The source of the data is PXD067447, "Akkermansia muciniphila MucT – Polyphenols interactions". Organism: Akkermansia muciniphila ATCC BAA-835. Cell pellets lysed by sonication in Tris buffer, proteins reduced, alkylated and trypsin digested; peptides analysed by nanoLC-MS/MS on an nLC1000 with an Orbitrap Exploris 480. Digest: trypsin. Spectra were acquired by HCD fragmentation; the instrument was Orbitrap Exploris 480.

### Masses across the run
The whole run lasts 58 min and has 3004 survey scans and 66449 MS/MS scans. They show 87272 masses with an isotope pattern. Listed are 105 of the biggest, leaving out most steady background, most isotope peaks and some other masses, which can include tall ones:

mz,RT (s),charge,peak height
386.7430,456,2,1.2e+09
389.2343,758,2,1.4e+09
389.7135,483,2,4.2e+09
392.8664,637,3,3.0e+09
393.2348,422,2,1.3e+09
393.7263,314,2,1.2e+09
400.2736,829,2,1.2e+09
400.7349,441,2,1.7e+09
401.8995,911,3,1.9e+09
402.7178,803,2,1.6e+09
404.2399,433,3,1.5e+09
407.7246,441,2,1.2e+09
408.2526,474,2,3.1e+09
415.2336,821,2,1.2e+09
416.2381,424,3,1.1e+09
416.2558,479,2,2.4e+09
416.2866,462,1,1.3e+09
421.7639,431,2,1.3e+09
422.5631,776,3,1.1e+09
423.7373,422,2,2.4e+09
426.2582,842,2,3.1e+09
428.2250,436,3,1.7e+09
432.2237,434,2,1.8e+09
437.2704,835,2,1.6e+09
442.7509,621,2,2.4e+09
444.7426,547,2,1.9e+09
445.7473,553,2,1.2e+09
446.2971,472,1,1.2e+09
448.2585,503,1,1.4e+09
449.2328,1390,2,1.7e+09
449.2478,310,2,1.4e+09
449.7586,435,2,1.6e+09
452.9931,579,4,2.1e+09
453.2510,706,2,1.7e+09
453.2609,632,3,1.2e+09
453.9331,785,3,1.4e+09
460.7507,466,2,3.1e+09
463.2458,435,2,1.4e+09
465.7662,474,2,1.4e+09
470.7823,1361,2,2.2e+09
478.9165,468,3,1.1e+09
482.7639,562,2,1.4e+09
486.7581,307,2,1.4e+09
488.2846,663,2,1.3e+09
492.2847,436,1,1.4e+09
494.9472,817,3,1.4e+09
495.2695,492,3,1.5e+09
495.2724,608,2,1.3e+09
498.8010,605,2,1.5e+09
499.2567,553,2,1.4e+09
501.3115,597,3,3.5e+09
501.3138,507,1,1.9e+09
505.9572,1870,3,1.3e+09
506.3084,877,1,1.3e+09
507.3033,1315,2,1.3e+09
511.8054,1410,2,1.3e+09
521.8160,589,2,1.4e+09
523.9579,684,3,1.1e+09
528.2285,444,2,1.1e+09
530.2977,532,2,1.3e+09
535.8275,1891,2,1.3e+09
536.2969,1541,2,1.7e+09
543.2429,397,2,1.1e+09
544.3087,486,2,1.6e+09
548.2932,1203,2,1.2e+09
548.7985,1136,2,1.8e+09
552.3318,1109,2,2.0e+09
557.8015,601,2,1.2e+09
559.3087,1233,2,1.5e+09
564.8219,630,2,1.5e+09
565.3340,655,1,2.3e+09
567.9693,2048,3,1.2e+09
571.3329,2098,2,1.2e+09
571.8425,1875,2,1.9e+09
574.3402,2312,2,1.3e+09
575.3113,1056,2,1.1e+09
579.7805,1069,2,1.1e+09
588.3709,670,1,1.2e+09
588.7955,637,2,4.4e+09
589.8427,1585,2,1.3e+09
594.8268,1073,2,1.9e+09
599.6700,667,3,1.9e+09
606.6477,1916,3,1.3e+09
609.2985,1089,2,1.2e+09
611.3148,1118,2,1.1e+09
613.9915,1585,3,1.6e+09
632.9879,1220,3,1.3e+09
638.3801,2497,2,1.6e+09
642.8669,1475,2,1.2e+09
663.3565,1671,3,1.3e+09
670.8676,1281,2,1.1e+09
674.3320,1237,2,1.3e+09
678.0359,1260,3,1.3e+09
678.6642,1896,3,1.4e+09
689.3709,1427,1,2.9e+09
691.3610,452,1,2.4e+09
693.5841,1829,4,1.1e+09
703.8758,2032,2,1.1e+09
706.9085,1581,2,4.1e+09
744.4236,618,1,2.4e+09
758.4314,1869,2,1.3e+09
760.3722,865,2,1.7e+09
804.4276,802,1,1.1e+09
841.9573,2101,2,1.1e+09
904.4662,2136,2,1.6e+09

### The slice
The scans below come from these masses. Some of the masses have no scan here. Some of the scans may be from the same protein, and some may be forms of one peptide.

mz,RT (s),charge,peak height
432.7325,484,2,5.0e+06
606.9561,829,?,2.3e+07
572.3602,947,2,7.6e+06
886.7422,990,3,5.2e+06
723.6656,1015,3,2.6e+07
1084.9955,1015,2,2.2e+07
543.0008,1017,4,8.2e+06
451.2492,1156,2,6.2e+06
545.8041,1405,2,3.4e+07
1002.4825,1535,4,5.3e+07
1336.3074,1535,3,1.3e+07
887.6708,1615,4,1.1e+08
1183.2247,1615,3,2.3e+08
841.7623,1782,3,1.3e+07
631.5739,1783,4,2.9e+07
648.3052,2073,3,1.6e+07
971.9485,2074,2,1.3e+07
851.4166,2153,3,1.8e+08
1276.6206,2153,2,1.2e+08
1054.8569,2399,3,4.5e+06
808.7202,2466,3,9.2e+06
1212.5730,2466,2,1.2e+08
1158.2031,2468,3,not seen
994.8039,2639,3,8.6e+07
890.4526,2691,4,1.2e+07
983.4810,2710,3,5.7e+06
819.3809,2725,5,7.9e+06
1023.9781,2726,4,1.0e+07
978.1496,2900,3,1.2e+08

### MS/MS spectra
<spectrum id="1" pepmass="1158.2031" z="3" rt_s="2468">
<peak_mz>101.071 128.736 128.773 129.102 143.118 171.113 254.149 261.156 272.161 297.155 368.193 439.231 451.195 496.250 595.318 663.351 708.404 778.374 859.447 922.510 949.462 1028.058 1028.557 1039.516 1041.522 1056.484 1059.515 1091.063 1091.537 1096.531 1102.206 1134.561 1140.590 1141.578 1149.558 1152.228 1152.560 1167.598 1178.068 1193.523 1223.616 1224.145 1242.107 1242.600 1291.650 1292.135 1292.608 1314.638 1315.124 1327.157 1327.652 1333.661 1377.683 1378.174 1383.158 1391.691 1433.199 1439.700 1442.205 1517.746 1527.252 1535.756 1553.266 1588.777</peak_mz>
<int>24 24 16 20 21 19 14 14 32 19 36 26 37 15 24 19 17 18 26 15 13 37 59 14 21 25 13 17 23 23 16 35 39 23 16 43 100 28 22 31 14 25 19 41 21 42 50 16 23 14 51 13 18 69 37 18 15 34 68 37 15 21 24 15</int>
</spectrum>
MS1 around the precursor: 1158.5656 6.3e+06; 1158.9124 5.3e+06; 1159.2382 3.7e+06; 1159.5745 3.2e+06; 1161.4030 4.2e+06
Assigned peaks: {"1291.650": "y11", "1039.516": "y18 2+", "1178.068": "y20 2+", "1242.600": "y21 2+", "1292.135": "y22 2+", "1327.652": "y23 2+", "1378.174": "y24 2+", "1442.205": "y25 2+", "1527.252": "y27 2+", "129.102": "y1-H2O", "1433.199": "y25-H2O 2+", "1152.228": "prec-H2O 3+", "1152.560": "prec-NH3 3+", "272.161": "internal TAV", "101.071": "Imm-Q"}
First choice: SDCNGLQTAVENYMLDN(+0.98)GRVPVAWSSREMTK (0.25); alternatively SDCNGLQTAVEN(+0.98)YMLDNGRVPVAWSSREMTK (0.15)
Protein: Prepilin-type N-terminal cleavage/methylation domain-containing protein (Amuc_0745, B2UQ46), if the peptide is right

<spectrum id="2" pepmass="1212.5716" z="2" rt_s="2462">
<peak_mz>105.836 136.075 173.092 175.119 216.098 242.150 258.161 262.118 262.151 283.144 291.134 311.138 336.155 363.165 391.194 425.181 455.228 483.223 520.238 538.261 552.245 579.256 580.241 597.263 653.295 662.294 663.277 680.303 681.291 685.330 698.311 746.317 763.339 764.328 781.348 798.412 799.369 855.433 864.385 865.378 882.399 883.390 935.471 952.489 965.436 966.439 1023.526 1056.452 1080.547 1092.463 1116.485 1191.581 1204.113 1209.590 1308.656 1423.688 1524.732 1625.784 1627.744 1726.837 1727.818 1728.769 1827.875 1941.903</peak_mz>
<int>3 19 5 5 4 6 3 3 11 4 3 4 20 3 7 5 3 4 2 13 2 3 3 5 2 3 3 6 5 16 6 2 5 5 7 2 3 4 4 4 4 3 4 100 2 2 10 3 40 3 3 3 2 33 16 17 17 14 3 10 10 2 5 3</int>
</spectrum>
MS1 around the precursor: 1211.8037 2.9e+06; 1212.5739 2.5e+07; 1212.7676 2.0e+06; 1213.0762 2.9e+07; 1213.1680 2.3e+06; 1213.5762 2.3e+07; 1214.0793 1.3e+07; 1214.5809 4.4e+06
Assigned peaks: {"175.119": "y1", "262.151": "y2", "391.194": "y3", "538.261": "y4", "685.330": "y5", "798.412": "y6", "855.433": "y7", "952.489": "y8", "1023.526": "y9", "1080.547": "y10", "1209.590": "y11", "1308.656": "y12", "1423.688": "y13", "1524.732": "y14", "1625.784": "y15", "1726.837": "y16", "1827.875": "y17", "1941.903": "y18", "173.092": "b2", "336.155": "b3", "483.223": "b4", "597.263": "b5", "698.311": "b6", "799.369": "b7", "1116.485": "b10", "1191.581": "y11-H2O", "579.256": "b5-H2O", "580.241": "b5-NH3", "680.303": "b6-H2O", "681.291": "b6-NH3", "781.348": "b7-H2O", "882.399": "b8-H2O", "883.390": "b8-NH3", "455.228": "a4", "216.098": "internal NT", "262.118": "internal FN", "283.144": "internal YF-CO", "311.138": "internal YF", "363.165": "internal FNT", "425.181": "internal YFN", "136.075": "Imm-Y"}
First choice: TAYFNTTTTDVEGAPGLFFESR (0.99)
Protein: Prepilin-type N-terminal cleavage/methylation domain-containing protein (Amuc_0745, B2UQ46)

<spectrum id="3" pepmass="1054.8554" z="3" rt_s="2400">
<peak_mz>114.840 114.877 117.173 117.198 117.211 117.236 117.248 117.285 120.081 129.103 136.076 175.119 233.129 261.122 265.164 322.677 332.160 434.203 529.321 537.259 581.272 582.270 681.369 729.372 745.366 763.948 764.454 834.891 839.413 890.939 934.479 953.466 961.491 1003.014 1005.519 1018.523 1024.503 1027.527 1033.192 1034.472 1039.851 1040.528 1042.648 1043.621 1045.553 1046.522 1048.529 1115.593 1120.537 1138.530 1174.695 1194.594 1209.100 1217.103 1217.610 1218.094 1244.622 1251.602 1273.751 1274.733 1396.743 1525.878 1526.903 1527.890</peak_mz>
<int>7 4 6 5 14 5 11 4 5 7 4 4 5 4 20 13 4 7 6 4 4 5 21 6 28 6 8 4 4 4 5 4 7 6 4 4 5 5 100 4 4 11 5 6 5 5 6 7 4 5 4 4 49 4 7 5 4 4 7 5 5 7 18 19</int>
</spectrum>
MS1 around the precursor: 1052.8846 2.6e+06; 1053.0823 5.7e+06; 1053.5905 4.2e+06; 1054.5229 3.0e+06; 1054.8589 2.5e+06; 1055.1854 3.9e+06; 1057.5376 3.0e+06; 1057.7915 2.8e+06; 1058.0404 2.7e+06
Assigned peaks: {"175.119": "y1", "529.321": "y4", "265.164": "y4 2+", "322.677": "y5 2+", "1003.014": "y17 2+", "1209.100": "y20 2+", "745.366": "b7", "1138.530": "y10-NH3", "1251.602": "y11-NH3", "681.369": "b7-CH4SO", "1033.192": "prec-CH4SO 3+", "1048.529": "prec-H2O 3+", "136.076": "Imm-Y"}
First choice: GRVGLM(+15.99)DPWESPYYIILNANPDDRTPR isolated at M+1 (0.60)
Protein: Prepilin-type N-terminal cleavage/methylation domain-containing protein (Amuc_0745, B2UQ46), if the peptide is right

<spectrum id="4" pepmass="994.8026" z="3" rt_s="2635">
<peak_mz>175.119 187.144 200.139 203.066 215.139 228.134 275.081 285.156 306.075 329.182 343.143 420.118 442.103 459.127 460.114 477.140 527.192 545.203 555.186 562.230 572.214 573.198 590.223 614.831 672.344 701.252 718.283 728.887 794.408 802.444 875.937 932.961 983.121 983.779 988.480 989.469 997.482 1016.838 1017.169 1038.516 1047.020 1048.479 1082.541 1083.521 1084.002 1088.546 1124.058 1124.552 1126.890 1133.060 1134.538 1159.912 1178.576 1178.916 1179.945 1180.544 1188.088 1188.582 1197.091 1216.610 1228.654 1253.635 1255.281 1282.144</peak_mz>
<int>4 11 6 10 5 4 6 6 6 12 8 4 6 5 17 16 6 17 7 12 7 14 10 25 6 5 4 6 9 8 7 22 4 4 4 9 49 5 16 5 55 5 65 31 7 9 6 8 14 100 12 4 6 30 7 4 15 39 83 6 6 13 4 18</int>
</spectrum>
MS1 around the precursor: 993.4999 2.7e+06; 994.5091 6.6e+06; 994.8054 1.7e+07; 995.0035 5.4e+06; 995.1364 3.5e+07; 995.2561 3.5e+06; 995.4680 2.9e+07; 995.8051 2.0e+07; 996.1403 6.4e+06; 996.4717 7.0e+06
Assigned peaks: {"175.119": "y1", "1228.654": "y11", "614.831": "y11 2+", "672.344": "y12 2+", "728.887": "y13 2+", "794.408": "y14 2+", "875.937": "y15 2+", "932.961": "y16 2+", "997.482": "y17 2+", "1047.020": "y18 2+", "1082.541": "y19 2+", "1133.060": "y20 2+", "1197.091": "y21 2+", "1253.635": "y22 2+", "1282.144": "y23 2+", "203.066": "b2", "306.075": "b3", "420.118": "b4", "477.140": "b5", "590.223": "b6", "718.283": "b7", "988.480": "y17-H2O 2+", "1124.058": "y20-H2O 2+", "1124.552": "y20-NH3 2+", "1188.088": "y21-H2O 2+", "1188.582": "y21-NH3 2+", "459.127": "b5-H2O", "460.114": "b5-NH3", "572.214": "b6-H2O", "573.198": "b6-NH3", "701.252": "b7-NH3", "1180.544": "b22-NH3 2+", "562.230": "a6", "275.081": "internal CNG", "285.156": "internal NGL"}
First choice: SDCNGLQTAVENYMLDNGRVPVAWSSR (0.99)
Protein: Prepilin-type N-terminal cleavage/methylation domain-containing protein (Amuc_0745, B2UQ46)

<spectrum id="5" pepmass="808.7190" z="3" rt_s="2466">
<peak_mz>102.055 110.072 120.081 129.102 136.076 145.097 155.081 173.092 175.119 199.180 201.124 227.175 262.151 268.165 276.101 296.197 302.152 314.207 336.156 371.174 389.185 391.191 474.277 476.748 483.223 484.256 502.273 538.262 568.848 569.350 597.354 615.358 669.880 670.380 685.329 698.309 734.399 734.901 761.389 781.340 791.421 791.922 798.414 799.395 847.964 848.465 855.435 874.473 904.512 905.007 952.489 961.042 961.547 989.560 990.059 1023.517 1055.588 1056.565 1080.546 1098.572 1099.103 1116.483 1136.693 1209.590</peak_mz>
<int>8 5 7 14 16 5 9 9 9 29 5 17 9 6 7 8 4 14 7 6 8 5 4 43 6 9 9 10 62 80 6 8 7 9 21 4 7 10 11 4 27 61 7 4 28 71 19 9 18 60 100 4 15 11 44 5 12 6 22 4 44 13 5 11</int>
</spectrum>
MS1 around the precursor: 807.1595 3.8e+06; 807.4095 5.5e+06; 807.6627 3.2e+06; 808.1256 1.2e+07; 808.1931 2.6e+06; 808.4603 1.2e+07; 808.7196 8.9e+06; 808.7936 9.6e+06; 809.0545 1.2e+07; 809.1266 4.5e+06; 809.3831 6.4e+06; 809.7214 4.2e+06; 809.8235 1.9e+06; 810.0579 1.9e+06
The same neutral mass as scan 2, in a different charge state and at about the same time. Shared peaks include scan 2's y4, y5, y6, y7, y8, y9, y10 and y11.
Assigned peaks: {"175.119": "y1", "262.151": "y2", "391.191": "y3", "538.262": "y4", "685.329": "y5", "798.414": "y6", "855.435": "y7", "952.489": "y8", "476.748": "y8 2+", "1023.517": "y9", "1080.546": "y10", "1209.590": "y11", "173.092": "b2", "336.156": "b3", "483.223": "b4", "698.309": "b6", "1116.483": "b10", "155.081": "b2-H2O", "145.097": "a2", "268.165": "internal PGL", "102.055": "Imm-E", "120.081": "Imm-F", "136.076": "Imm-Y"}
First choice: TAYFNTTTTDVEGAPGLFFESR (0.99)
Protein: Prepilin-type N-terminal cleavage/methylation domain-containing protein (Amuc_0745, B2UQ46)

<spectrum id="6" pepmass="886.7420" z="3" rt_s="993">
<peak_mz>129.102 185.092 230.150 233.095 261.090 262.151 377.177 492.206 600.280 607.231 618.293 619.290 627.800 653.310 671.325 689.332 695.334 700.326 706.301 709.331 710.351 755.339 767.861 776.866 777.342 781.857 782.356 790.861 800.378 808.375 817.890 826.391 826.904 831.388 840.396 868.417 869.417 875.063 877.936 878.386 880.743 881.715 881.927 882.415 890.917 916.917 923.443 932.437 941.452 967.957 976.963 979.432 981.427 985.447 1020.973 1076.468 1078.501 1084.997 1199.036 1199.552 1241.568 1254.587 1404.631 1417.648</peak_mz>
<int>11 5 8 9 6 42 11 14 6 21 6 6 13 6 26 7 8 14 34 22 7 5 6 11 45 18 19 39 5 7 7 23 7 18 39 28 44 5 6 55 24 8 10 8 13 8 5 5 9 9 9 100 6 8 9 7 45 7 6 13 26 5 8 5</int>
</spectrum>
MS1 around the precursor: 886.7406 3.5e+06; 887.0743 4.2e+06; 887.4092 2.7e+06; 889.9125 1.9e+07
Assigned peaks: {"262.151": "y2", "377.177": "y3", "492.206": "y4", "607.231": "y5", "706.301": "y6", "777.342": "y7", "878.386": "y8", "979.432": "y9", "1078.501": "y10", "1241.568": "y11", "1404.631": "y12", "916.917": "y16 2+", "985.447": "y17 2+", "1020.973": "y18 2+", "1084.997": "y19 2+", "1199.552": "y21 2+", "261.090": "b2", "618.293": "b5", "689.332": "b6", "826.391": "b7", "1254.587": "b11", "627.800": "b11 2+", "1417.648": "b12", "709.331": "b12 2+", "790.861": "b13 2+", "840.396": "b14 2+", "890.917": "b15 2+", "941.452": "b16 2+", "976.963": "b17 2+", "1199.036": "b21 2+", "600.280": "b5-H2O", "671.325": "b6-H2O", "808.375": "b7-H2O", "619.290": "b11-NH3 2+", "700.326": "b12-H2O 2+", "781.857": "b13-H2O 2+", "782.356": "b13-NH3 2+", "831.388": "b14-H2O 2+", "882.415": "b15-NH3 2+", "932.437": "b16-H2O 2+", "967.957": "b17-H2O 2+", "233.095": "a2", "880.743": "prec-H2O 3+", "230.150": "internal TK"}
First choice: EMTKQAHKDGQYYVTTAVDDDSR (0.99)
Protein: Prepilin-type N-terminal cleavage/methylation domain-containing protein (Amuc_0745, B2UQ46)

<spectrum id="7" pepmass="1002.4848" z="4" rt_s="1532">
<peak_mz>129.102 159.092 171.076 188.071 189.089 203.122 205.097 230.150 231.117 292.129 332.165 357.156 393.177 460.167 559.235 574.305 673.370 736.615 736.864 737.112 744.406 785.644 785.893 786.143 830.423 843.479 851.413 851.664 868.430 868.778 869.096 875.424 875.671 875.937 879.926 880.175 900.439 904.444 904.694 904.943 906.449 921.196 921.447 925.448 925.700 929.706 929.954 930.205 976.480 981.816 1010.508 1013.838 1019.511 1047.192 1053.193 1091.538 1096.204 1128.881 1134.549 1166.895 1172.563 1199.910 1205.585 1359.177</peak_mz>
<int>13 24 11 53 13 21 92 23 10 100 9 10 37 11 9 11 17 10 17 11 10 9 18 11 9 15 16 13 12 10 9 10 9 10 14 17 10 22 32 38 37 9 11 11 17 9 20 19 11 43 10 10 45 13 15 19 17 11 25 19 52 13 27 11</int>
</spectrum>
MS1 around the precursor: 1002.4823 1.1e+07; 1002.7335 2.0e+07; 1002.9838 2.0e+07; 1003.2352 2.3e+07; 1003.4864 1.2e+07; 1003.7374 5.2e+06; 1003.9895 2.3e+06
Assigned peaks: {"205.097": "y1", "292.129": "y2", "393.177": "y3", "231.117": "b2", "332.165": "b3", "574.305": "b5", "673.370": "b6", "744.406": "b7", "843.479": "b8", "1091.538": "b21 2+", "830.423": "b24 3+", "868.430": "b25 3+", "1359.177": "b26 2+", "906.449": "b26 3+", "981.816": "b28 3+", "1019.511": "b29 3+", "1053.193": "b30 3+", "1096.204": "b31 3+", "1134.549": "b32 3+", "1172.563": "b33 3+", "1205.585": "b34 3+", "203.122": "a2", "230.150": "internal TK", "460.167": "internal TEDN", "159.092": "Imm-W"}
First choice: MVTKNVAVYSTGKDKQGSTADGHINNPELTEDNVTSW (0.99)
Protein: Prepilin-type N-terminal cleavage/methylation domain-containing protein (Amuc_0745, B2UQ46)

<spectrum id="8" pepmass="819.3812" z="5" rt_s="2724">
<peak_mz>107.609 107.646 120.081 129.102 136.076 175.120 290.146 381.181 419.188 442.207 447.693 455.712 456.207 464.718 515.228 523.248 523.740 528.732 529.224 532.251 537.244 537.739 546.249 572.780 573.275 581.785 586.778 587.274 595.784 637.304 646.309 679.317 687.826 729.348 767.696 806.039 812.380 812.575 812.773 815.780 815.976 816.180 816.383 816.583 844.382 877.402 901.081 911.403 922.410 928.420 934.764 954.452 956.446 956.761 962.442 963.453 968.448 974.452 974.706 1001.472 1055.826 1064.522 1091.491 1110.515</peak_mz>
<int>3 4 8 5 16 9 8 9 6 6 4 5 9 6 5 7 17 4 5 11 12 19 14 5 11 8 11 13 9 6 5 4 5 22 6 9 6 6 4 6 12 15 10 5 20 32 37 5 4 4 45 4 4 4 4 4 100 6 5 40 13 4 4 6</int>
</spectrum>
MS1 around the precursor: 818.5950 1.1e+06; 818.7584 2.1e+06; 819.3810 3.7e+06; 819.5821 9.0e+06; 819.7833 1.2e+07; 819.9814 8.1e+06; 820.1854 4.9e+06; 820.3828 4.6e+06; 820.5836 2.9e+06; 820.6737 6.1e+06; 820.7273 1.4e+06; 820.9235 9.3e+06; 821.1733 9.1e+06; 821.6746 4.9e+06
Assigned peaks: {"175.120": "y1", "290.146": "y2", "419.188": "y3", "381.181": "y6 2+", "729.348": "y18 3+", "767.696": "y19 3+", "806.039": "y20 3+", "844.382": "y21 3+", "877.402": "y22 3+", "901.081": "y23 3+", "934.764": "y24 3+", "968.448": "y25 3+", "1001.472": "y26 3+", "1055.826": "y27 3+", "637.304": "b6", "928.420": "b8", "464.718": "b8 2+", "1091.491": "b9", "546.249": "b9 2+", "595.784": "b10 2+", "646.309": "b11 2+", "963.453": "y16-NH3 2+", "911.403": "b8-NH3", "455.712": "b8-H2O 2+", "456.207": "b8-NH3 2+", "537.244": "b9-H2O 2+", "537.739": "b9-NH3 2+", "586.778": "b10-H2O 2+", "587.274": "b10-NH3 2+", "687.826": "b12-H2O 2+", "815.780": "prec-H2O 5+", "815.976": "prec-NH3 5+", "136.076": "Imm-Y", "816.180": "prec-NH3 5+ isotope", "816.383": "prec-NH3 5+ 2nd isotope", "816.583": "prec-NH3 5+ 3rd isotope"}
First choice: QAHKDGQYYVTTAVDDDSRIMSILTNYMDRADEDR (0.90)
Protein: Prepilin-type N-terminal cleavage/methylation domain-containing protein (Amuc_0745, B2UQ46)

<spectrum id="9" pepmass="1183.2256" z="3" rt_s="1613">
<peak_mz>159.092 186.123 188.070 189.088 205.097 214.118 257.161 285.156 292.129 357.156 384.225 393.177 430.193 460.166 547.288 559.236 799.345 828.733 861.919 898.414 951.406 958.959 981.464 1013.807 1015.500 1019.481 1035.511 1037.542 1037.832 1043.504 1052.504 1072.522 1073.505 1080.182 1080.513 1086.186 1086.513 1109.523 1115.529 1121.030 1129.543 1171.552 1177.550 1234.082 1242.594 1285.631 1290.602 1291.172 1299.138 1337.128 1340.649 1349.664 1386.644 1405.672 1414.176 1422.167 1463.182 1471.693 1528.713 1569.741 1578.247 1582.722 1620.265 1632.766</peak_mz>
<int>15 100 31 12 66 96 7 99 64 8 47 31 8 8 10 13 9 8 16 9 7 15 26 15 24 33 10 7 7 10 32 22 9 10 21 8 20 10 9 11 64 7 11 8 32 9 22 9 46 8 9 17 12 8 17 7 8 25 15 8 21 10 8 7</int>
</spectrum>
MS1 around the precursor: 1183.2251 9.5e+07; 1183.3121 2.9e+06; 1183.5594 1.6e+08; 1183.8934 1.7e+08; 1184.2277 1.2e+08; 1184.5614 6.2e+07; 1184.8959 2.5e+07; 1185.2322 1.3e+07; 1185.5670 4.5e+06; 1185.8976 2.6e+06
Compared with scan 7, the neutral mass is about 459.26 Da lighter. Recurring here: that scan's y1, y2 and y3. Moved by the same mass, divided by the ion's charge: scan 7's b6 to 214.118 (b2 here), b7 to 285.156 (b3 here), b8 to 384.225 (b4 here), b21 2+ to 861.919 (b17 2+ here), b26 2+ to 1129.543 (b22 2+ here).
Assigned peaks: {"205.097": "y1", "292.129": "y2", "393.177": "y3", "951.406": "y8", "1582.722": "y29 2+", "214.118": "b2", "285.156": "b3", "384.225": "b4", "547.288": "b5", "1035.511": "b10", "861.919": "b17 2+", "958.959": "b19 2+", "1015.500": "b20 2+", "1072.522": "b21 2+", "1129.543": "b22 2+", "1242.594": "b24 2+", "1299.138": "b25 2+", "1349.664": "b26 2+", "1414.176": "b27 2+", "1471.693": "b28 2+", "1528.713": "b29 2+", "1578.247": "b30 2+", "1121.030": "b22-NH3 2+", "1234.082": "b24-NH3 2+", "1340.649": "b26-H2O 2+", "1405.672": "b27-NH3 2+", "1463.182": "b28-NH3 2+", "1569.741": "b30-NH3 2+", "1620.265": "b31-NH3 2+", "186.123": "a2", "257.161": "a3", "1177.550": "prec-NH3 3+", "189.088": "internal ST", "430.193": "internal DNVT", "460.166": "internal TEDN", "159.092": "Imm-W"}
First choice: NVAVYSTGKDKQGSTADGHINNPELTEDNVTSW (0.99)
Protein: Prepilin-type N-terminal cleavage/methylation domain-containing protein (Amuc_0745, B2UQ46)

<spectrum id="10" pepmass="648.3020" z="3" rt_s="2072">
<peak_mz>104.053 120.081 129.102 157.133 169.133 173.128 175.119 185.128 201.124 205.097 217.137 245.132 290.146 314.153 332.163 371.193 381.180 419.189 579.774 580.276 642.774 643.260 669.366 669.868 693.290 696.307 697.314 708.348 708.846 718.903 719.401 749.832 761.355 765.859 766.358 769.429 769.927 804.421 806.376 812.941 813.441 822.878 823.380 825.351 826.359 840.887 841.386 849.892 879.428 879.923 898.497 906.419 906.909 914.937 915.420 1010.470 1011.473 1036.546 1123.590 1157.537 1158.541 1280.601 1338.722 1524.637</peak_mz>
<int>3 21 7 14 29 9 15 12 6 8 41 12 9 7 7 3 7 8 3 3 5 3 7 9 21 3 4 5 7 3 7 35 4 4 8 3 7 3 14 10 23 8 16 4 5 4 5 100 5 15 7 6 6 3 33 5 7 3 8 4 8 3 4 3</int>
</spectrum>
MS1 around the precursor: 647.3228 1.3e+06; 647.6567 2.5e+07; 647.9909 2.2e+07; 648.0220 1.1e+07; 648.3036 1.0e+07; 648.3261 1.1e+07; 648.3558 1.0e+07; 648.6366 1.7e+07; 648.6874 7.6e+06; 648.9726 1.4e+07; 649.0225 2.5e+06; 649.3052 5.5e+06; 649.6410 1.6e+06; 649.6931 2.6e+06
Against scan 8, this peptide measures about 2149.99 Da lighter. Recurring here: scan 8's y1, y2, y3 and y6 2+.
Assigned peaks: {"175.119": "y1", "290.146": "y2", "419.189": "y3", "761.355": "y6", "381.180": "y6 2+", "642.774": "y10 2+", "693.290": "y11 2+", "749.832": "y12 2+", "806.376": "y13 2+", "849.892": "y14 2+", "245.132": "b2", "332.163": "b3", "840.887": "y14-H2O 2+", "841.386": "y14-NH3 2+", "314.153": "b3-H2O", "217.137": "a2", "173.128": "internal SI-CO", "201.124": "internal SI", "104.053": "Imm-M"}
First choice: IMSILTNYMDRADEDR (0.90)
Protein: Prepilin-type N-terminal cleavage/methylation domain-containing protein (Amuc_0745, B2UQ46)

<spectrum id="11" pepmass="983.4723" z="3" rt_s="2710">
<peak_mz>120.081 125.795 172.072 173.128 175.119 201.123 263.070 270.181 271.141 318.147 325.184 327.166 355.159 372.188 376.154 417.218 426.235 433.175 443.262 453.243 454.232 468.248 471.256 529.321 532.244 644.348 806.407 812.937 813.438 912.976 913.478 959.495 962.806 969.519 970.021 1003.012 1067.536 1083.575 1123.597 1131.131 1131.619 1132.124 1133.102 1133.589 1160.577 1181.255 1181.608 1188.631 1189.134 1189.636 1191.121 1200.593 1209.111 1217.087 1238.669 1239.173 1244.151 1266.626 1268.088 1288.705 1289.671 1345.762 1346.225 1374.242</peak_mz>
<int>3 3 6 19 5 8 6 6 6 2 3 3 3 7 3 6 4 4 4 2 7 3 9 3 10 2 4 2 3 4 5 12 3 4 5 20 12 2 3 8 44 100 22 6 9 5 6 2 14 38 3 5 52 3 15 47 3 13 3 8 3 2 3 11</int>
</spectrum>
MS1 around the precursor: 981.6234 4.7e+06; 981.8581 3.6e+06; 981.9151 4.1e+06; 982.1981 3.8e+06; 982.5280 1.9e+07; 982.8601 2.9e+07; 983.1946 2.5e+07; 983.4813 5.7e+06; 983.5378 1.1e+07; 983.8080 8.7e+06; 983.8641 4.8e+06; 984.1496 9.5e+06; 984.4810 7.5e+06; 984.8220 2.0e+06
Assigned peaks: {"175.119": "y1", "529.321": "y4", "644.348": "y5", "959.495": "y16 2+", "1003.012": "y17 2+", "1067.536": "y18 2+", "1160.577": "y19 2+", "1209.111": "y20 2+", "1266.626": "y21 2+", "270.181": "b3", "417.218": "b4", "532.244": "b5", "1200.593": "y20-NH3 2+", "468.248": "b5-CH4SO", "318.147": "internal GLM(+15.99)", "376.154": "internal LM(+15.99)D", "433.175": "internal GLM(+15.99)D"}
First choice: VGLM(+15.99)DPWESPYYIILNANPDDRTPR (0.90)
Protein: Prepilin-type N-terminal cleavage/methylation domain-containing protein (Amuc_0745, B2UQ46)

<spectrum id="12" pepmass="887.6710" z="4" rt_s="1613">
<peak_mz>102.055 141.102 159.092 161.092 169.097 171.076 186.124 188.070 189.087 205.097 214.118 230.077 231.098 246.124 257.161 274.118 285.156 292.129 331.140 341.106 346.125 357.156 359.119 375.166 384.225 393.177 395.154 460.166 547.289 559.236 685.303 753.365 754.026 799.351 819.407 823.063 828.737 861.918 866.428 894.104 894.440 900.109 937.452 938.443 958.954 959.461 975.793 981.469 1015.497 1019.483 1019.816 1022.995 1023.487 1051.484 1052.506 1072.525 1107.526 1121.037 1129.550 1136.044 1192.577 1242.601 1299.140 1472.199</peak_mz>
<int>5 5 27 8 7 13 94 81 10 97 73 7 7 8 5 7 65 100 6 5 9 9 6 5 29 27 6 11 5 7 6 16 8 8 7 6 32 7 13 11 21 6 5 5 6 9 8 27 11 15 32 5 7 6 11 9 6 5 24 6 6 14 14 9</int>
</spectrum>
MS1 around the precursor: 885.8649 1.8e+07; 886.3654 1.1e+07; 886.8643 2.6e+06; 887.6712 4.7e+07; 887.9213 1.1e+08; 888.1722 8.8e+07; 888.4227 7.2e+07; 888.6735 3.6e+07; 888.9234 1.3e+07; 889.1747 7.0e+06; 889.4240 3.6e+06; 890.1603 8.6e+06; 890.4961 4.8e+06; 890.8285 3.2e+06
The same neutral mass as scan 9, in a different charge state and at about the same time. The peaks in common include scan 9's b20 2+, b21 2+, b22 2+, b24 2+, b25 2+, y1, y2 and y3.
Assigned peaks: {"205.097": "y1", "292.129": "y2", "393.177": "y3", "938.443": "y26 3+", "214.118": "b2", "285.156": "b3", "384.225": "b4", "547.289": "b5", "861.918": "b17 2+", "958.954": "b19 2+", "1015.497": "b20 2+", "1072.525": "b21 2+", "1129.550": "b22 2+", "753.365": "b22 3+", "1242.601": "b24 2+", "828.737": "b24 3+", "1299.140": "b25 2+", "866.428": "b25 3+", "900.109": "b26 3+", "981.469": "b28 3+", "1019.483": "b29 3+", "1052.506": "b30 3+", "274.118": "y2-H2O", "375.166": "y3-H2O", "1121.037": "b22-NH3 2+", "186.124": "a2", "257.161": "a3", "161.092": "internal ST-CO", "171.076": "internal ST-H2O", "189.087": "internal ST", "230.077": "internal DN", "231.098": "internal TE", "346.125": "internal TED", "359.119": "internal EDN", "460.166": "internal TEDN", "685.303": "internal PELTED", "102.055": "Imm-E", "159.092": "Imm-W", "959.461": "b19 2+ isotope", "1019.816": "b29 3+ isotope"}
First choice: NVAVYSTGKDKQGSTADGHINNPELTEDNVTSW (0.99)
Protein: Prepilin-type N-terminal cleavage/methylation domain-containing protein (Amuc_0745, B2UQ46)

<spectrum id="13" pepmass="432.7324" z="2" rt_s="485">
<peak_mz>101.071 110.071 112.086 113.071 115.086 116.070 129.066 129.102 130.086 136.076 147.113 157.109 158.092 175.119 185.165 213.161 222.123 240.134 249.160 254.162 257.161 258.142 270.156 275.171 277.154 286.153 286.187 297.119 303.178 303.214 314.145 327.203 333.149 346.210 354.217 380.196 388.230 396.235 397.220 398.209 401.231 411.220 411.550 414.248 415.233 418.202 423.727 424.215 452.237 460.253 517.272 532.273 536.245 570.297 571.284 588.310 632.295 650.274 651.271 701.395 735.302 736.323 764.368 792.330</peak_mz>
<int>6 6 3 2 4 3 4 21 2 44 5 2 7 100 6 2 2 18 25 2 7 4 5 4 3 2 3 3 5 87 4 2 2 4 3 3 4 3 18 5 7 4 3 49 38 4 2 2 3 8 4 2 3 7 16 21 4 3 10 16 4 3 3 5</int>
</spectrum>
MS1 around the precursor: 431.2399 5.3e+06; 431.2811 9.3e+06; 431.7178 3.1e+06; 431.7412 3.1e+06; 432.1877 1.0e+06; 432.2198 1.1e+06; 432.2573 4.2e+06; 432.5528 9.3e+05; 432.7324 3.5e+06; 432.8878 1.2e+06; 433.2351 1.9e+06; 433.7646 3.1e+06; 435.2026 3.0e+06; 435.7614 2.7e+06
Assigned peaks: {"147.113": "y1", "275.171": "y2", "346.210": "y3", "460.253": "y4", "588.310": "y5", "701.395": "y6", "277.154": "b2", "129.102": "y1-H2O", "130.086": "y1-NH3", "257.161": "y2-H2O", "258.142": "y2-NH3", "571.284": "y5-NH3", "249.160": "a2", "423.727": "prec-H2O 2+", "424.215": "prec-NH3 2+", "314.145": "internal QNA", "101.071": "Imm-Q", "136.076": "Imm-Y"}
First choice: YLQNAQK (0.99)
Protein: Squalene-hopene cyclase-like protein (Amuc_1987, B2UNT2)

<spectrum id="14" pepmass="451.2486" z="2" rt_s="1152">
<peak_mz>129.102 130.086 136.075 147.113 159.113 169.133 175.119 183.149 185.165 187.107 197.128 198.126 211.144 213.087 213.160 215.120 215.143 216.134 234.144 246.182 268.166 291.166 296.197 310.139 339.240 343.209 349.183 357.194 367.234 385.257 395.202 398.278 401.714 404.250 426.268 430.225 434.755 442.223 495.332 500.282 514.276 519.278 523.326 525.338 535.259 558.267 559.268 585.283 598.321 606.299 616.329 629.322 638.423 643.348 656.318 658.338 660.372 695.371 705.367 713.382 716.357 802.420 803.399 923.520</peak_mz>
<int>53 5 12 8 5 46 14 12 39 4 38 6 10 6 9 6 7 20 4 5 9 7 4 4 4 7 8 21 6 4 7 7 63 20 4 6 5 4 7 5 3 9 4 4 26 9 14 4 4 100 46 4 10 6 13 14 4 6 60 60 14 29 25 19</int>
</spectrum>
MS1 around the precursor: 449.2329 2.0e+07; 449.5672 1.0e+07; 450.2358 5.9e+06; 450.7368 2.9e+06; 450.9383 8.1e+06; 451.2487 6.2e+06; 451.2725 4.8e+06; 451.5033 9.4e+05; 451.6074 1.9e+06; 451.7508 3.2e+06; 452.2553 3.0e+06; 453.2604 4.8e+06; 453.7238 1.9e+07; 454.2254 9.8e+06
Assigned peaks: {"175.119": "y1", "349.183": "y3", "535.259": "y4", "606.299": "y5", "705.367": "y6", "802.420": "y7", "401.714": "y7 2+", "197.128": "b2", "296.197": "b3", "367.234": "b4", "169.133": "a2", "339.240": "a4", "268.166": "internal PVA", "357.194": "internal VAW"}
First choice: VPVAWSSR (0.99)
Protein: Prepilin-type N-terminal cleavage/methylation domain-containing protein (Amuc_0745, B2UQ46)
Likely interfering peptide: LVSKPLPPDLGSK/3 at m/z 450.94, with y1 147.113, b2 213.160, y2 234.144, y3 291.166, y4 404.250, y5 519.278, b5 525.338, y6 616.329, b6 638.423, y7 713.382, y9 923.520

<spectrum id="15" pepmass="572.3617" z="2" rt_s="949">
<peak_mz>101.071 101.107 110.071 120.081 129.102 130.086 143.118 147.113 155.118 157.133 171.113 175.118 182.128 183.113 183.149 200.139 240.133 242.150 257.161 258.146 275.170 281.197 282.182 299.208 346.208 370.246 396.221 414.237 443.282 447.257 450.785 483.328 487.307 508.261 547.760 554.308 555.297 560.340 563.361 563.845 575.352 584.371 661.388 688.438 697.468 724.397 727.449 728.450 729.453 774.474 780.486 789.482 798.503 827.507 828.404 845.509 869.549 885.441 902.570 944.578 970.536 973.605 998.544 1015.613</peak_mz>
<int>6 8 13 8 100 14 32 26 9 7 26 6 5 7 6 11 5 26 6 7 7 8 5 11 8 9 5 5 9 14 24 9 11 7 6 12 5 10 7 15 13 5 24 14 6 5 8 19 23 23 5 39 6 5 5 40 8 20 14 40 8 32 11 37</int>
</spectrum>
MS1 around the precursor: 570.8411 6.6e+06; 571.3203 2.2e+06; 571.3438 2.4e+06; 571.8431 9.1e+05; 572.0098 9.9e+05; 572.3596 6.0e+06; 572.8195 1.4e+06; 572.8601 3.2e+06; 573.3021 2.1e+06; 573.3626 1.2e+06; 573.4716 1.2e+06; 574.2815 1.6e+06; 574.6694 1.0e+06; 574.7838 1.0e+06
Assigned peaks: {"147.113": "y1", "275.170": "y2", "346.208": "y3", "447.257": "y4", "560.340": "y5", "661.388": "y6", "774.474": "y7", "845.509": "y8", "944.578": "y9", "1015.613": "y10", "200.139": "b2", "299.208": "b3", "370.246": "b4", "483.328": "b5", "584.371": "b6", "697.468": "b7", "798.503": "b8", "869.549": "b9", "129.102": "y1-H2O", "130.086": "y1-NH3", "257.161": "y2-H2O", "258.146": "y2-NH3", "827.507": "y8-H2O", "182.128": "b2-H2O", "183.113": "b2-NH3", "281.197": "b3-H2O", "282.182": "b3-NH3", "780.486": "b8-H2O", "101.107": "a1", "563.361": "prec-H2O 2+", "563.845": "prec-NH3 2+", "143.118": "internal AV-CO", "171.113": "internal AV", "242.150": "internal AVA", "414.237": "internal LTAQ", "101.071": "Imm-Q"}
First choice: KAVALTLTAQK (0.99)
Protein: Squalene-hopene cyclase-like protein (Amuc_1987, B2UNT2)

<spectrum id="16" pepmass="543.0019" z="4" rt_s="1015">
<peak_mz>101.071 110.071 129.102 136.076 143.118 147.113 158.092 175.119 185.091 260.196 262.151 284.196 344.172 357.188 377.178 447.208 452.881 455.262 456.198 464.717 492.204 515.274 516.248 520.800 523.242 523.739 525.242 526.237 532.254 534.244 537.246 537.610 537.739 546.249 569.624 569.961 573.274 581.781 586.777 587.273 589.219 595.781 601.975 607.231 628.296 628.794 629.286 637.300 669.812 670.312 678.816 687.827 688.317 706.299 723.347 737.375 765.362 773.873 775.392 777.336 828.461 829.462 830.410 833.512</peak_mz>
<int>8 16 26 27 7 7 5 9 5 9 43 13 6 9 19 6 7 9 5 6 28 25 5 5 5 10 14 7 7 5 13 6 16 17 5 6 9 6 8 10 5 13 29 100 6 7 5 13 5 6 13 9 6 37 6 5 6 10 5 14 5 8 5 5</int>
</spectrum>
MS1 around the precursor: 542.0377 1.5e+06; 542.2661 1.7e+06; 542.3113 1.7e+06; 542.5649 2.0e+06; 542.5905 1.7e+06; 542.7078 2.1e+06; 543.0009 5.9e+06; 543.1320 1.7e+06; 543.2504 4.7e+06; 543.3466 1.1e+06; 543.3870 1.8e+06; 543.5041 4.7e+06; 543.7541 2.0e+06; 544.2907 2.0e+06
Compared with scan 6, the neutral mass is about 489.23 Da lighter. Recurring here: that scan's y2, y3, y4, y5, y6 and y7. Moved by the same mass, divided by the ion's charge: scan 6's b11 to 765.362 (b7 here), b12 2+ to 464.717 (b8 2+ here), b13 2+ to 546.249 (b9 2+ here), b14 2+ to 595.781 (b10 2+ here).
Assigned peaks: {"175.119": "y1", "262.151": "y2", "377.178": "y3", "492.204": "y4", "607.231": "y5", "706.299": "y6", "777.336": "y7", "637.300": "b6", "765.362": "b7", "464.717": "b8 2+", "546.249": "b9 2+", "595.781": "b10 2+", "158.092": "y1-NH3", "589.219": "y5-H2O", "456.198": "b8-NH3 2+", "537.246": "b9-H2O 2+", "537.739": "b9-NH3 2+", "586.777": "b10-H2O 2+", "587.273": "b10-NH3 2+", "687.827": "b12-H2O 2+", "688.317": "b12-NH3 2+", "723.347": "b13-H2O 2+", "101.071": "a1", "110.071": "Imm-H", "136.076": "Imm-Y"}
First choice: QAHKDGQYYVTTAVDDDSR (0.99)
Protein: Prepilin-type N-terminal cleavage/methylation domain-containing protein (Amuc_0745, B2UQ46)

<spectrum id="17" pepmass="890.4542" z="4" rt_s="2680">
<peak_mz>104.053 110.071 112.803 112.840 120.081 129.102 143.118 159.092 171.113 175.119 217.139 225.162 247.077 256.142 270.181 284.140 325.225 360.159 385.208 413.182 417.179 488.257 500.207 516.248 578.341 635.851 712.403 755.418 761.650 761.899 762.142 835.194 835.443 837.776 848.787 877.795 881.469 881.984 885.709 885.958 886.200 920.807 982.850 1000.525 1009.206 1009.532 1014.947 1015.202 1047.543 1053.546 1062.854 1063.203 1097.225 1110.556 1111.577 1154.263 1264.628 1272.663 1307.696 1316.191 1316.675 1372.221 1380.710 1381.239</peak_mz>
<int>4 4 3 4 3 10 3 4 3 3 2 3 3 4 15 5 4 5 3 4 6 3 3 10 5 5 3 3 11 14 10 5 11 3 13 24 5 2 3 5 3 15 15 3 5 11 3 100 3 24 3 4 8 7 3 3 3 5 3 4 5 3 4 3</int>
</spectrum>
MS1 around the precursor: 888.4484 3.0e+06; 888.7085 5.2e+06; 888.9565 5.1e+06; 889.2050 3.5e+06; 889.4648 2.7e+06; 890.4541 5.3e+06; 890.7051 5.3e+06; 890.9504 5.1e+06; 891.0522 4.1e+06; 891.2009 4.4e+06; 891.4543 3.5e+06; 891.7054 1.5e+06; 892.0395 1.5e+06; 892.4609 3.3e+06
Assigned peaks: {"175.119": "y1", "578.341": "y10 2+", "635.851": "y11 2+", "1272.663": "y22 2+", "848.787": "y22 3+", "1316.191": "y23 2+", "877.795": "y23 3+", "1380.710": "y24 2+", "920.807": "y24 3+", "982.850": "y25 3+", "1015.202": "y26 3+", "1053.546": "y27 3+", "1097.225": "y28 3+", "270.181": "b3", "516.248": "b5", "1307.696": "y23-NH3 2+", "129.102": "a2", "488.257": "a5", "885.958": "prec-H2O 4+", "886.200": "prec-NH3 4+", "143.118": "internal GL-CO", "171.113": "internal GL", "247.077": "internal MD", "284.140": "internal PW", "360.159": "internal LMD", "413.182": "internal PWE", "417.179": "internal GLMD", "104.053": "Imm-M", "159.092": "Imm-W"}
First choice: VGLMDPWESPYYIILNANPDDRTPRVQVGSR (0.90)
Protein: Prepilin-type N-terminal cleavage/methylation domain-containing protein (Amuc_0745, B2UQ46)

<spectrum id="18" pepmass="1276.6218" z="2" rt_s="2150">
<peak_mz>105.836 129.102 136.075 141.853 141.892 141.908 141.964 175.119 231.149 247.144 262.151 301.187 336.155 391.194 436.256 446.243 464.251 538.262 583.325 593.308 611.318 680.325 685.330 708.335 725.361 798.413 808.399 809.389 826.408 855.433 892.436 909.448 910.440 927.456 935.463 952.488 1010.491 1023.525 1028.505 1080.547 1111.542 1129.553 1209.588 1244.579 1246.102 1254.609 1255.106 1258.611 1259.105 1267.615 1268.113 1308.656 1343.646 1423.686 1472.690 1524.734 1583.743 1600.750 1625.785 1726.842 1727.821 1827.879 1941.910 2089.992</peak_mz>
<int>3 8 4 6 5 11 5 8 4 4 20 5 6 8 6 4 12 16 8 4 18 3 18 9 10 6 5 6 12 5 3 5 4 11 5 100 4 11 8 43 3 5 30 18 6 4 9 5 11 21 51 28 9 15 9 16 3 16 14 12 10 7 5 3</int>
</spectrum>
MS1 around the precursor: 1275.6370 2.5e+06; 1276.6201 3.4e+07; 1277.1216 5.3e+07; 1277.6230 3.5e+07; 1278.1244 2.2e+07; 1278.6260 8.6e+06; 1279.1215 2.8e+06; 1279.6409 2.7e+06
Relative to scan 5, the neutral mass is about 128.09 Da heavier. Recurring here: scan 5's y4, y5, y6, y7, y8, y9, y10 and y11. Moved by the same mass: scan 5's b2 to 301.187 (b3 here), b3 to 464.251 (b4 here), b4 to 611.318 (b5 here), b6 to 826.408 (b7 here), b10 to 1244.579 (b11 here).
Assigned peaks: {"175.119": "y1", "262.151": "y2", "391.194": "y3", "538.262": "y4", "685.330": "y5", "798.413": "y6", "855.433": "y7", "952.488": "y8", "1023.525": "y9", "1080.547": "y10", "1209.588": "y11", "1308.656": "y12", "1423.686": "y13", "1524.734": "y14", "1625.785": "y15", "1726.842": "y16", "1827.879": "y17", "1941.910": "y18", "301.187": "b3", "464.251": "b4", "611.318": "b5", "725.361": "b6", "826.408": "b7", "927.456": "b8", "1028.505": "b9", "1129.553": "b10", "1244.579": "b11", "1343.646": "b12", "1472.690": "b13", "1600.750": "b15", "935.463": "y8-NH3", "446.243": "b4-H2O", "593.308": "b5-H2O", "708.335": "b6-NH3", "808.399": "b7-H2O", "809.389": "b7-NH3", "909.448": "b8-H2O", "1010.491": "b9-H2O", "1111.542": "b10-H2O", "436.256": "a4", "583.325": "a5", "1267.615": "prec-H2O 2+", "1268.113": "prec-NH3 2+", "336.155": "internal TAY", "136.075": "Imm-Y"}
First choice: KTAYFNTTTTDVEGAPGLFFESR (0.99)
Protein: Prepilin-type N-terminal cleavage/methylation domain-containing protein (Amuc_0745, B2UQ46)

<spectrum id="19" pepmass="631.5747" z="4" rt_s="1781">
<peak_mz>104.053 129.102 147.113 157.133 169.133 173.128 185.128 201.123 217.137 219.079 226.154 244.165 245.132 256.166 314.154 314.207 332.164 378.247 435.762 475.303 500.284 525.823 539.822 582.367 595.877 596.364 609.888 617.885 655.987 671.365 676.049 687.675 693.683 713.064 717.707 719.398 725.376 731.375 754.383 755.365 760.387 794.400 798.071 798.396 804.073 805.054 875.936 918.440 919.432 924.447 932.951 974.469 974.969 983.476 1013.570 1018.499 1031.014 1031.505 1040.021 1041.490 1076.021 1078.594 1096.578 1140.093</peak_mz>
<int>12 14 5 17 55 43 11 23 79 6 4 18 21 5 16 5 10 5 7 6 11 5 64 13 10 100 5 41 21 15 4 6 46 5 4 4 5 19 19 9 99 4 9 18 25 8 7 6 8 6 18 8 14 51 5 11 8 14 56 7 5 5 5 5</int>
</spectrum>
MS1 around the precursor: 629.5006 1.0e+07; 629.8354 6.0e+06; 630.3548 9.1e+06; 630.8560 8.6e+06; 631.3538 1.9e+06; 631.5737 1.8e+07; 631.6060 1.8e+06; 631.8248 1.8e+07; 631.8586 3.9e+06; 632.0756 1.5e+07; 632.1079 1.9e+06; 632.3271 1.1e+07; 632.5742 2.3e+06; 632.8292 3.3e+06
Relative to scan 10, this peptide measures about 580.39 Da heavier. The peaks in common include scan 10's b2 and b3. Moved by the same mass, divided by the ion's charge: that scan's y6 2+ to 671.365 (y11 2+ here), y10 2+ to 932.951 (y15 2+ here), y11 2+ to 983.476 (y16 2+ here), y12 2+ to 1040.021 (y17 2+ here).
Assigned peaks: {"147.113": "y1", "244.165": "y2", "378.247": "y6 2+", "435.762": "y7 2+", "500.284": "y8 2+", "671.365": "y11 2+", "794.400": "y13 2+", "875.936": "y14 2+", "932.951": "y15 2+", "983.476": "y16 2+", "655.987": "y16 3+", "1040.021": "y17 2+", "693.683": "y17 3+", "731.375": "y18 3+", "760.387": "y19 3+", "804.073": "y20 3+", "245.132": "b2", "332.164": "b3", "129.102": "y1-H2O", "226.154": "y2-H2O", "582.367": "y5-NH3", "924.447": "y15-NH3 2+", "974.469": "y16-H2O 2+", "974.969": "y16-NH3 2+", "1031.014": "y17-H2O 2+", "1031.505": "y17-NH3 2+", "314.154": "b3-H2O", "217.137": "a2", "173.128": "internal SI-CO", "201.123": "internal SI", "219.079": "internal MS", "314.207": "internal SIL", "104.053": "Imm-M"}
First choice: IMSILTNYMDRADEDRKLNPK (0.99)
Protein: Prepilin-type N-terminal cleavage/methylation domain-containing protein (Amuc_0745, B2UQ46)

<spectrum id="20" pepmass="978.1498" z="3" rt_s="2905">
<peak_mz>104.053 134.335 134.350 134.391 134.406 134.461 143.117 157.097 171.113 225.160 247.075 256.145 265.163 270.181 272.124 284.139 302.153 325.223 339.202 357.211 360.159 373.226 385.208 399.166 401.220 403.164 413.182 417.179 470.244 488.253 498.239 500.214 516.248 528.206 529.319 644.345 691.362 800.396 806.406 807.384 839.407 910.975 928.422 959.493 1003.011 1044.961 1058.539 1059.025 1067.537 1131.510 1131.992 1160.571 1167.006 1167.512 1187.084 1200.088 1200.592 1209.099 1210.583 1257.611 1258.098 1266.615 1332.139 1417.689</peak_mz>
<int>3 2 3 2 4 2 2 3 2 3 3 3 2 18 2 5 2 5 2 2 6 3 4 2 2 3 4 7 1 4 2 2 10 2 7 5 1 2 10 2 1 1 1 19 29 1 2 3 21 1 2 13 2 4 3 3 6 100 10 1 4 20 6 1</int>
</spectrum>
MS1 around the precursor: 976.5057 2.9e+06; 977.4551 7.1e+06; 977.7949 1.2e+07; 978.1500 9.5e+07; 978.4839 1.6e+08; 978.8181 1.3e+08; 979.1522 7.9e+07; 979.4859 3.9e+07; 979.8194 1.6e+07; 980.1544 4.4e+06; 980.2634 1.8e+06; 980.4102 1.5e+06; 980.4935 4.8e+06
Compared with scan 11, this peptide measures about 15.97 Da lighter. Recurring here: scan 11's y4, y5, y16 2+, y17 2+, y18 2+, y19 2+, y20 2+ and y21 2+.
Assigned peaks: {"529.319": "y4", "265.163": "y4 2+", "644.345": "y5", "691.362": "y12 2+", "910.975": "y15 2+", "959.493": "y16 2+", "1003.011": "y17 2+", "1067.537": "y18 2+", "1160.571": "y19 2+", "1209.099": "y20 2+", "1266.615": "y21 2+", "1332.139": "y22 2+", "157.097": "b2", "270.181": "b3", "401.220": "b4", "516.248": "b5", "928.422": "b8", "839.407": "y7-NH3", "1058.539": "y18-H2O 2+", "1059.025": "y18-NH3 2+", "1200.088": "y20-H2O 2+", "1200.592": "y20-NH3 2+", "1257.611": "y21-H2O 2+", "1258.098": "y21-NH3 2+", "498.239": "b5-H2O", "373.226": "a4", "488.253": "a5", "143.117": "internal GL-CO", "171.113": "internal GL", "247.075": "internal MD", "256.145": "internal PW-CO", "284.139": "internal PW", "302.153": "internal GLM", "360.159": "internal LMD", "399.166": "internal DPW", "403.164": "internal WES", "413.182": "internal PWE", "417.179": "internal GLMD", "500.214": "internal PWES", "528.206": "internal DPWE", "104.053": "Imm-M"}
First choice: VGLMDPWESPYYIILNANPDDRTPR (0.99)
Protein: Prepilin-type N-terminal cleavage/methylation domain-containing protein (Amuc_0745, B2UQ46)

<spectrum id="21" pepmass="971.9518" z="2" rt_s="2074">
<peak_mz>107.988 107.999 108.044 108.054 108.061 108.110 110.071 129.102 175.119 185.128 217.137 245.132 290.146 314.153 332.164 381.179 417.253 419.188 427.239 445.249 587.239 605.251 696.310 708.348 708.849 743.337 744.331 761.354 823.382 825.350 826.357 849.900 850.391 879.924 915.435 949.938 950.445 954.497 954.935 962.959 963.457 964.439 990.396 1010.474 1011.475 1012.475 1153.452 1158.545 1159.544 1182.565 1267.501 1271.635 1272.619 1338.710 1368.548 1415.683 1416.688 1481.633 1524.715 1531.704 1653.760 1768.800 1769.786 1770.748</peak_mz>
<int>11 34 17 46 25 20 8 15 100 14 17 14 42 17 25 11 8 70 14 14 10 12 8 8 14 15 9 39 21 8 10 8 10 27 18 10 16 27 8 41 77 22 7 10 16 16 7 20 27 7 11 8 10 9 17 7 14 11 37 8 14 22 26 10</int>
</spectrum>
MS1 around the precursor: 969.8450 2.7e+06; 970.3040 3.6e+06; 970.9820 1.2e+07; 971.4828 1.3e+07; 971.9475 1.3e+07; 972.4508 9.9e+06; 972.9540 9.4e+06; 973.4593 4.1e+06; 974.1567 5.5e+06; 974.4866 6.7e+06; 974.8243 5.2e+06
The same neutral mass as scan 10, in a different charge state and at about the same time. Shared peaks include that scan's b2, b3, y1, y2, y3, y6 and y14 2+.
Assigned peaks: {"175.119": "y1", "290.146": "y2", "419.188": "y3", "605.251": "y5", "761.354": "y6", "849.900": "y14 2+", "245.132": "b2", "332.164": "b3", "445.249": "b4", "1524.715": "b13", "1653.760": "b14", "1768.800": "b15", "587.239": "y5-H2O", "743.337": "y6-H2O", "744.331": "y6-NH3", "990.396": "y8-NH3", "1153.452": "y9-NH3", "1267.501": "y10-NH3", "1368.548": "y11-NH3", "1481.633": "y12-NH3", "314.153": "b3-H2O", "427.239": "b4-H2O", "217.137": "a2", "417.253": "a4"}
First choice: IMSILTNYMDRADEDR (0.99)
Protein: Prepilin-type N-terminal cleavage/methylation domain-containing protein (Amuc_0745, B2UQ46)

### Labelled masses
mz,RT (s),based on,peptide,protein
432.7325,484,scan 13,YLQNAQK,Squalene-hopene cyclase-like protein (B2UNT2)
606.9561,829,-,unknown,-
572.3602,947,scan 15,KAVALTLTAQK,Squalene-hopene cyclase-like protein (B2UNT2)
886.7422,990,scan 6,EMTKQAHKDGQYYVTTAVDDDSR,Prepilin-type N-terminal cleavage/methylation domain-containing protein (B2UQ46)
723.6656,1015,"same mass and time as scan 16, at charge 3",QAHKDGQYYVTTAVDDDSR,Prepilin-type N-terminal cleavage/methylation domain-containing protein (B2UQ46)
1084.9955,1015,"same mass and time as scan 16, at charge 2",QAHKDGQYYVTTAVDDDSR,Prepilin-type N-terminal cleavage/methylation domain-containing protein (B2UQ46)
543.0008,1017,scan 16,QAHKDGQYYVTTAVDDDSR,Prepilin-type N-terminal cleavage/methylation domain-containing protein (B2UQ46)
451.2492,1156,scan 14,VPVAWSSR,Prepilin-type N-terminal cleavage/methylation domain-containing protein (B2UQ46)
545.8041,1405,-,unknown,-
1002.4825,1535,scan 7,MVTKNVAVYSTGKDKQGSTADGHINNPELTEDNVTSW,Prepilin-type N-terminal cleavage/methylation domain-containing protein (B2UQ46)
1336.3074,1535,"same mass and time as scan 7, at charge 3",MVTKNVAVYSTGKDKQGSTADGHINNPELTEDNVTSW,Prepilin-type N-terminal cleavage/methylation domain-containing protein (B2UQ46)
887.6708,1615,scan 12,NVAVYSTGKDKQGSTADGHINNPELTEDNVTSW,Prepilin-type N-terminal cleavage/methylation domain-containing protein (B2UQ46)
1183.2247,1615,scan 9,NVAVYSTGKDKQGSTADGHINNPELTEDNVTSW,Prepilin-type N-terminal cleavage/methylation domain-containing protein (B2UQ46)
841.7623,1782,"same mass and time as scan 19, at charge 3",IMSILTNYMDRADEDRKLNPK,Prepilin-type N-terminal cleavage/methylation domain-containing protein (B2UQ46)
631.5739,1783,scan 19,IMSILTNYMDRADEDRKLNPK,Prepilin-type N-terminal cleavage/methylation domain-containing protein (B2UQ46)
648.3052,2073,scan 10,IMSILTNYMDRADEDR,Prepilin-type N-terminal cleavage/methylation domain-containing protein (B2UQ46)
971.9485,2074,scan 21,IMSILTNYMDRADEDR,Prepilin-type N-terminal cleavage/methylation domain-containing protein (B2UQ46)
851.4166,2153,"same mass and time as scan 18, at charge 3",KTAYFNTTTTDVEGAPGLFFESR,Prepilin-type N-terminal cleavage/methylation domain-containing protein (B2UQ46)
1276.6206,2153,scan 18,KTAYFNTTTTDVEGAPGLFFESR,Prepilin-type N-terminal cleavage/methylation domain-containing protein (B2UQ46)
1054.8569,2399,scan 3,GRVGLM(+15.99)DPWESPYYIILNANPDDRTPR isolated at M+1 (uncertain),"Prepilin-type N-terminal cleavage/methylation domain-containing protein (B2UQ46), if the peptide is right"
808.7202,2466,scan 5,TAYFNTTTTDVEGAPGLFFESR,Prepilin-type N-terminal cleavage/methylation domain-containing protein (B2UQ46)
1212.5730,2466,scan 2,TAYFNTTTTDVEGAPGLFFESR,Prepilin-type N-terminal cleavage/methylation domain-containing protein (B2UQ46)
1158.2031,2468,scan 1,SDCNGLQTAVENYMLDN(+0.98)GRVPVAWSSREMTK (only a guess),"Prepilin-type N-terminal cleavage/methylation domain-containing protein (B2UQ46), if the peptide is right"
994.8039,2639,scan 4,SDCNGLQTAVENYMLDNGRVPVAWSSR,Prepilin-type N-terminal cleavage/methylation domain-containing protein (B2UQ46)
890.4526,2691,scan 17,VGLMDPWESPYYIILNANPDDRTPRVQVGSR,Prepilin-type N-terminal cleavage/methylation domain-containing protein (B2UQ46)
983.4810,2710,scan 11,VGLM(+15.99)DPWESPYYIILNANPDDRTPR,Prepilin-type N-terminal cleavage/methylation domain-containing protein (B2UQ46)
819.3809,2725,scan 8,QAHKDGQYYVTTAVDDDSRIMSILTNYMDRADEDR,Prepilin-type N-terminal cleavage/methylation domain-containing protein (B2UQ46)
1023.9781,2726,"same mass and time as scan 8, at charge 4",QAHKDGQYYVTTAVDDDSRIMSILTNYMDRADEDR,Prepilin-type N-terminal cleavage/methylation domain-containing protein (B2UQ46)
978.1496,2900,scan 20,VGLMDPWESPYYIILNANPDDRTPR,Prepilin-type N-terminal cleavage/methylation domain-containing protein (B2UQ46)

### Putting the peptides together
- Scans 2, 4, 5, 6, 7, 8, 9, 10, 11, 12, 14, 16, 17, 18, 19, 20 and 21: 13 peptides of Prepilin-type N-terminal cleavage/methylation domain-containing protein (Amuc_0745, B2UQ46). These scans cover residues 50-143 and 146-213 of its 213 residues. Scans 1 and 3 may belong here too.
- Scans 13 and 15: 2 peptides of Squalene-hopene cyclase-like protein (Amuc_1987, B2UNT2). These scans cover residues 49-55 and 144-154 of its 333 residues.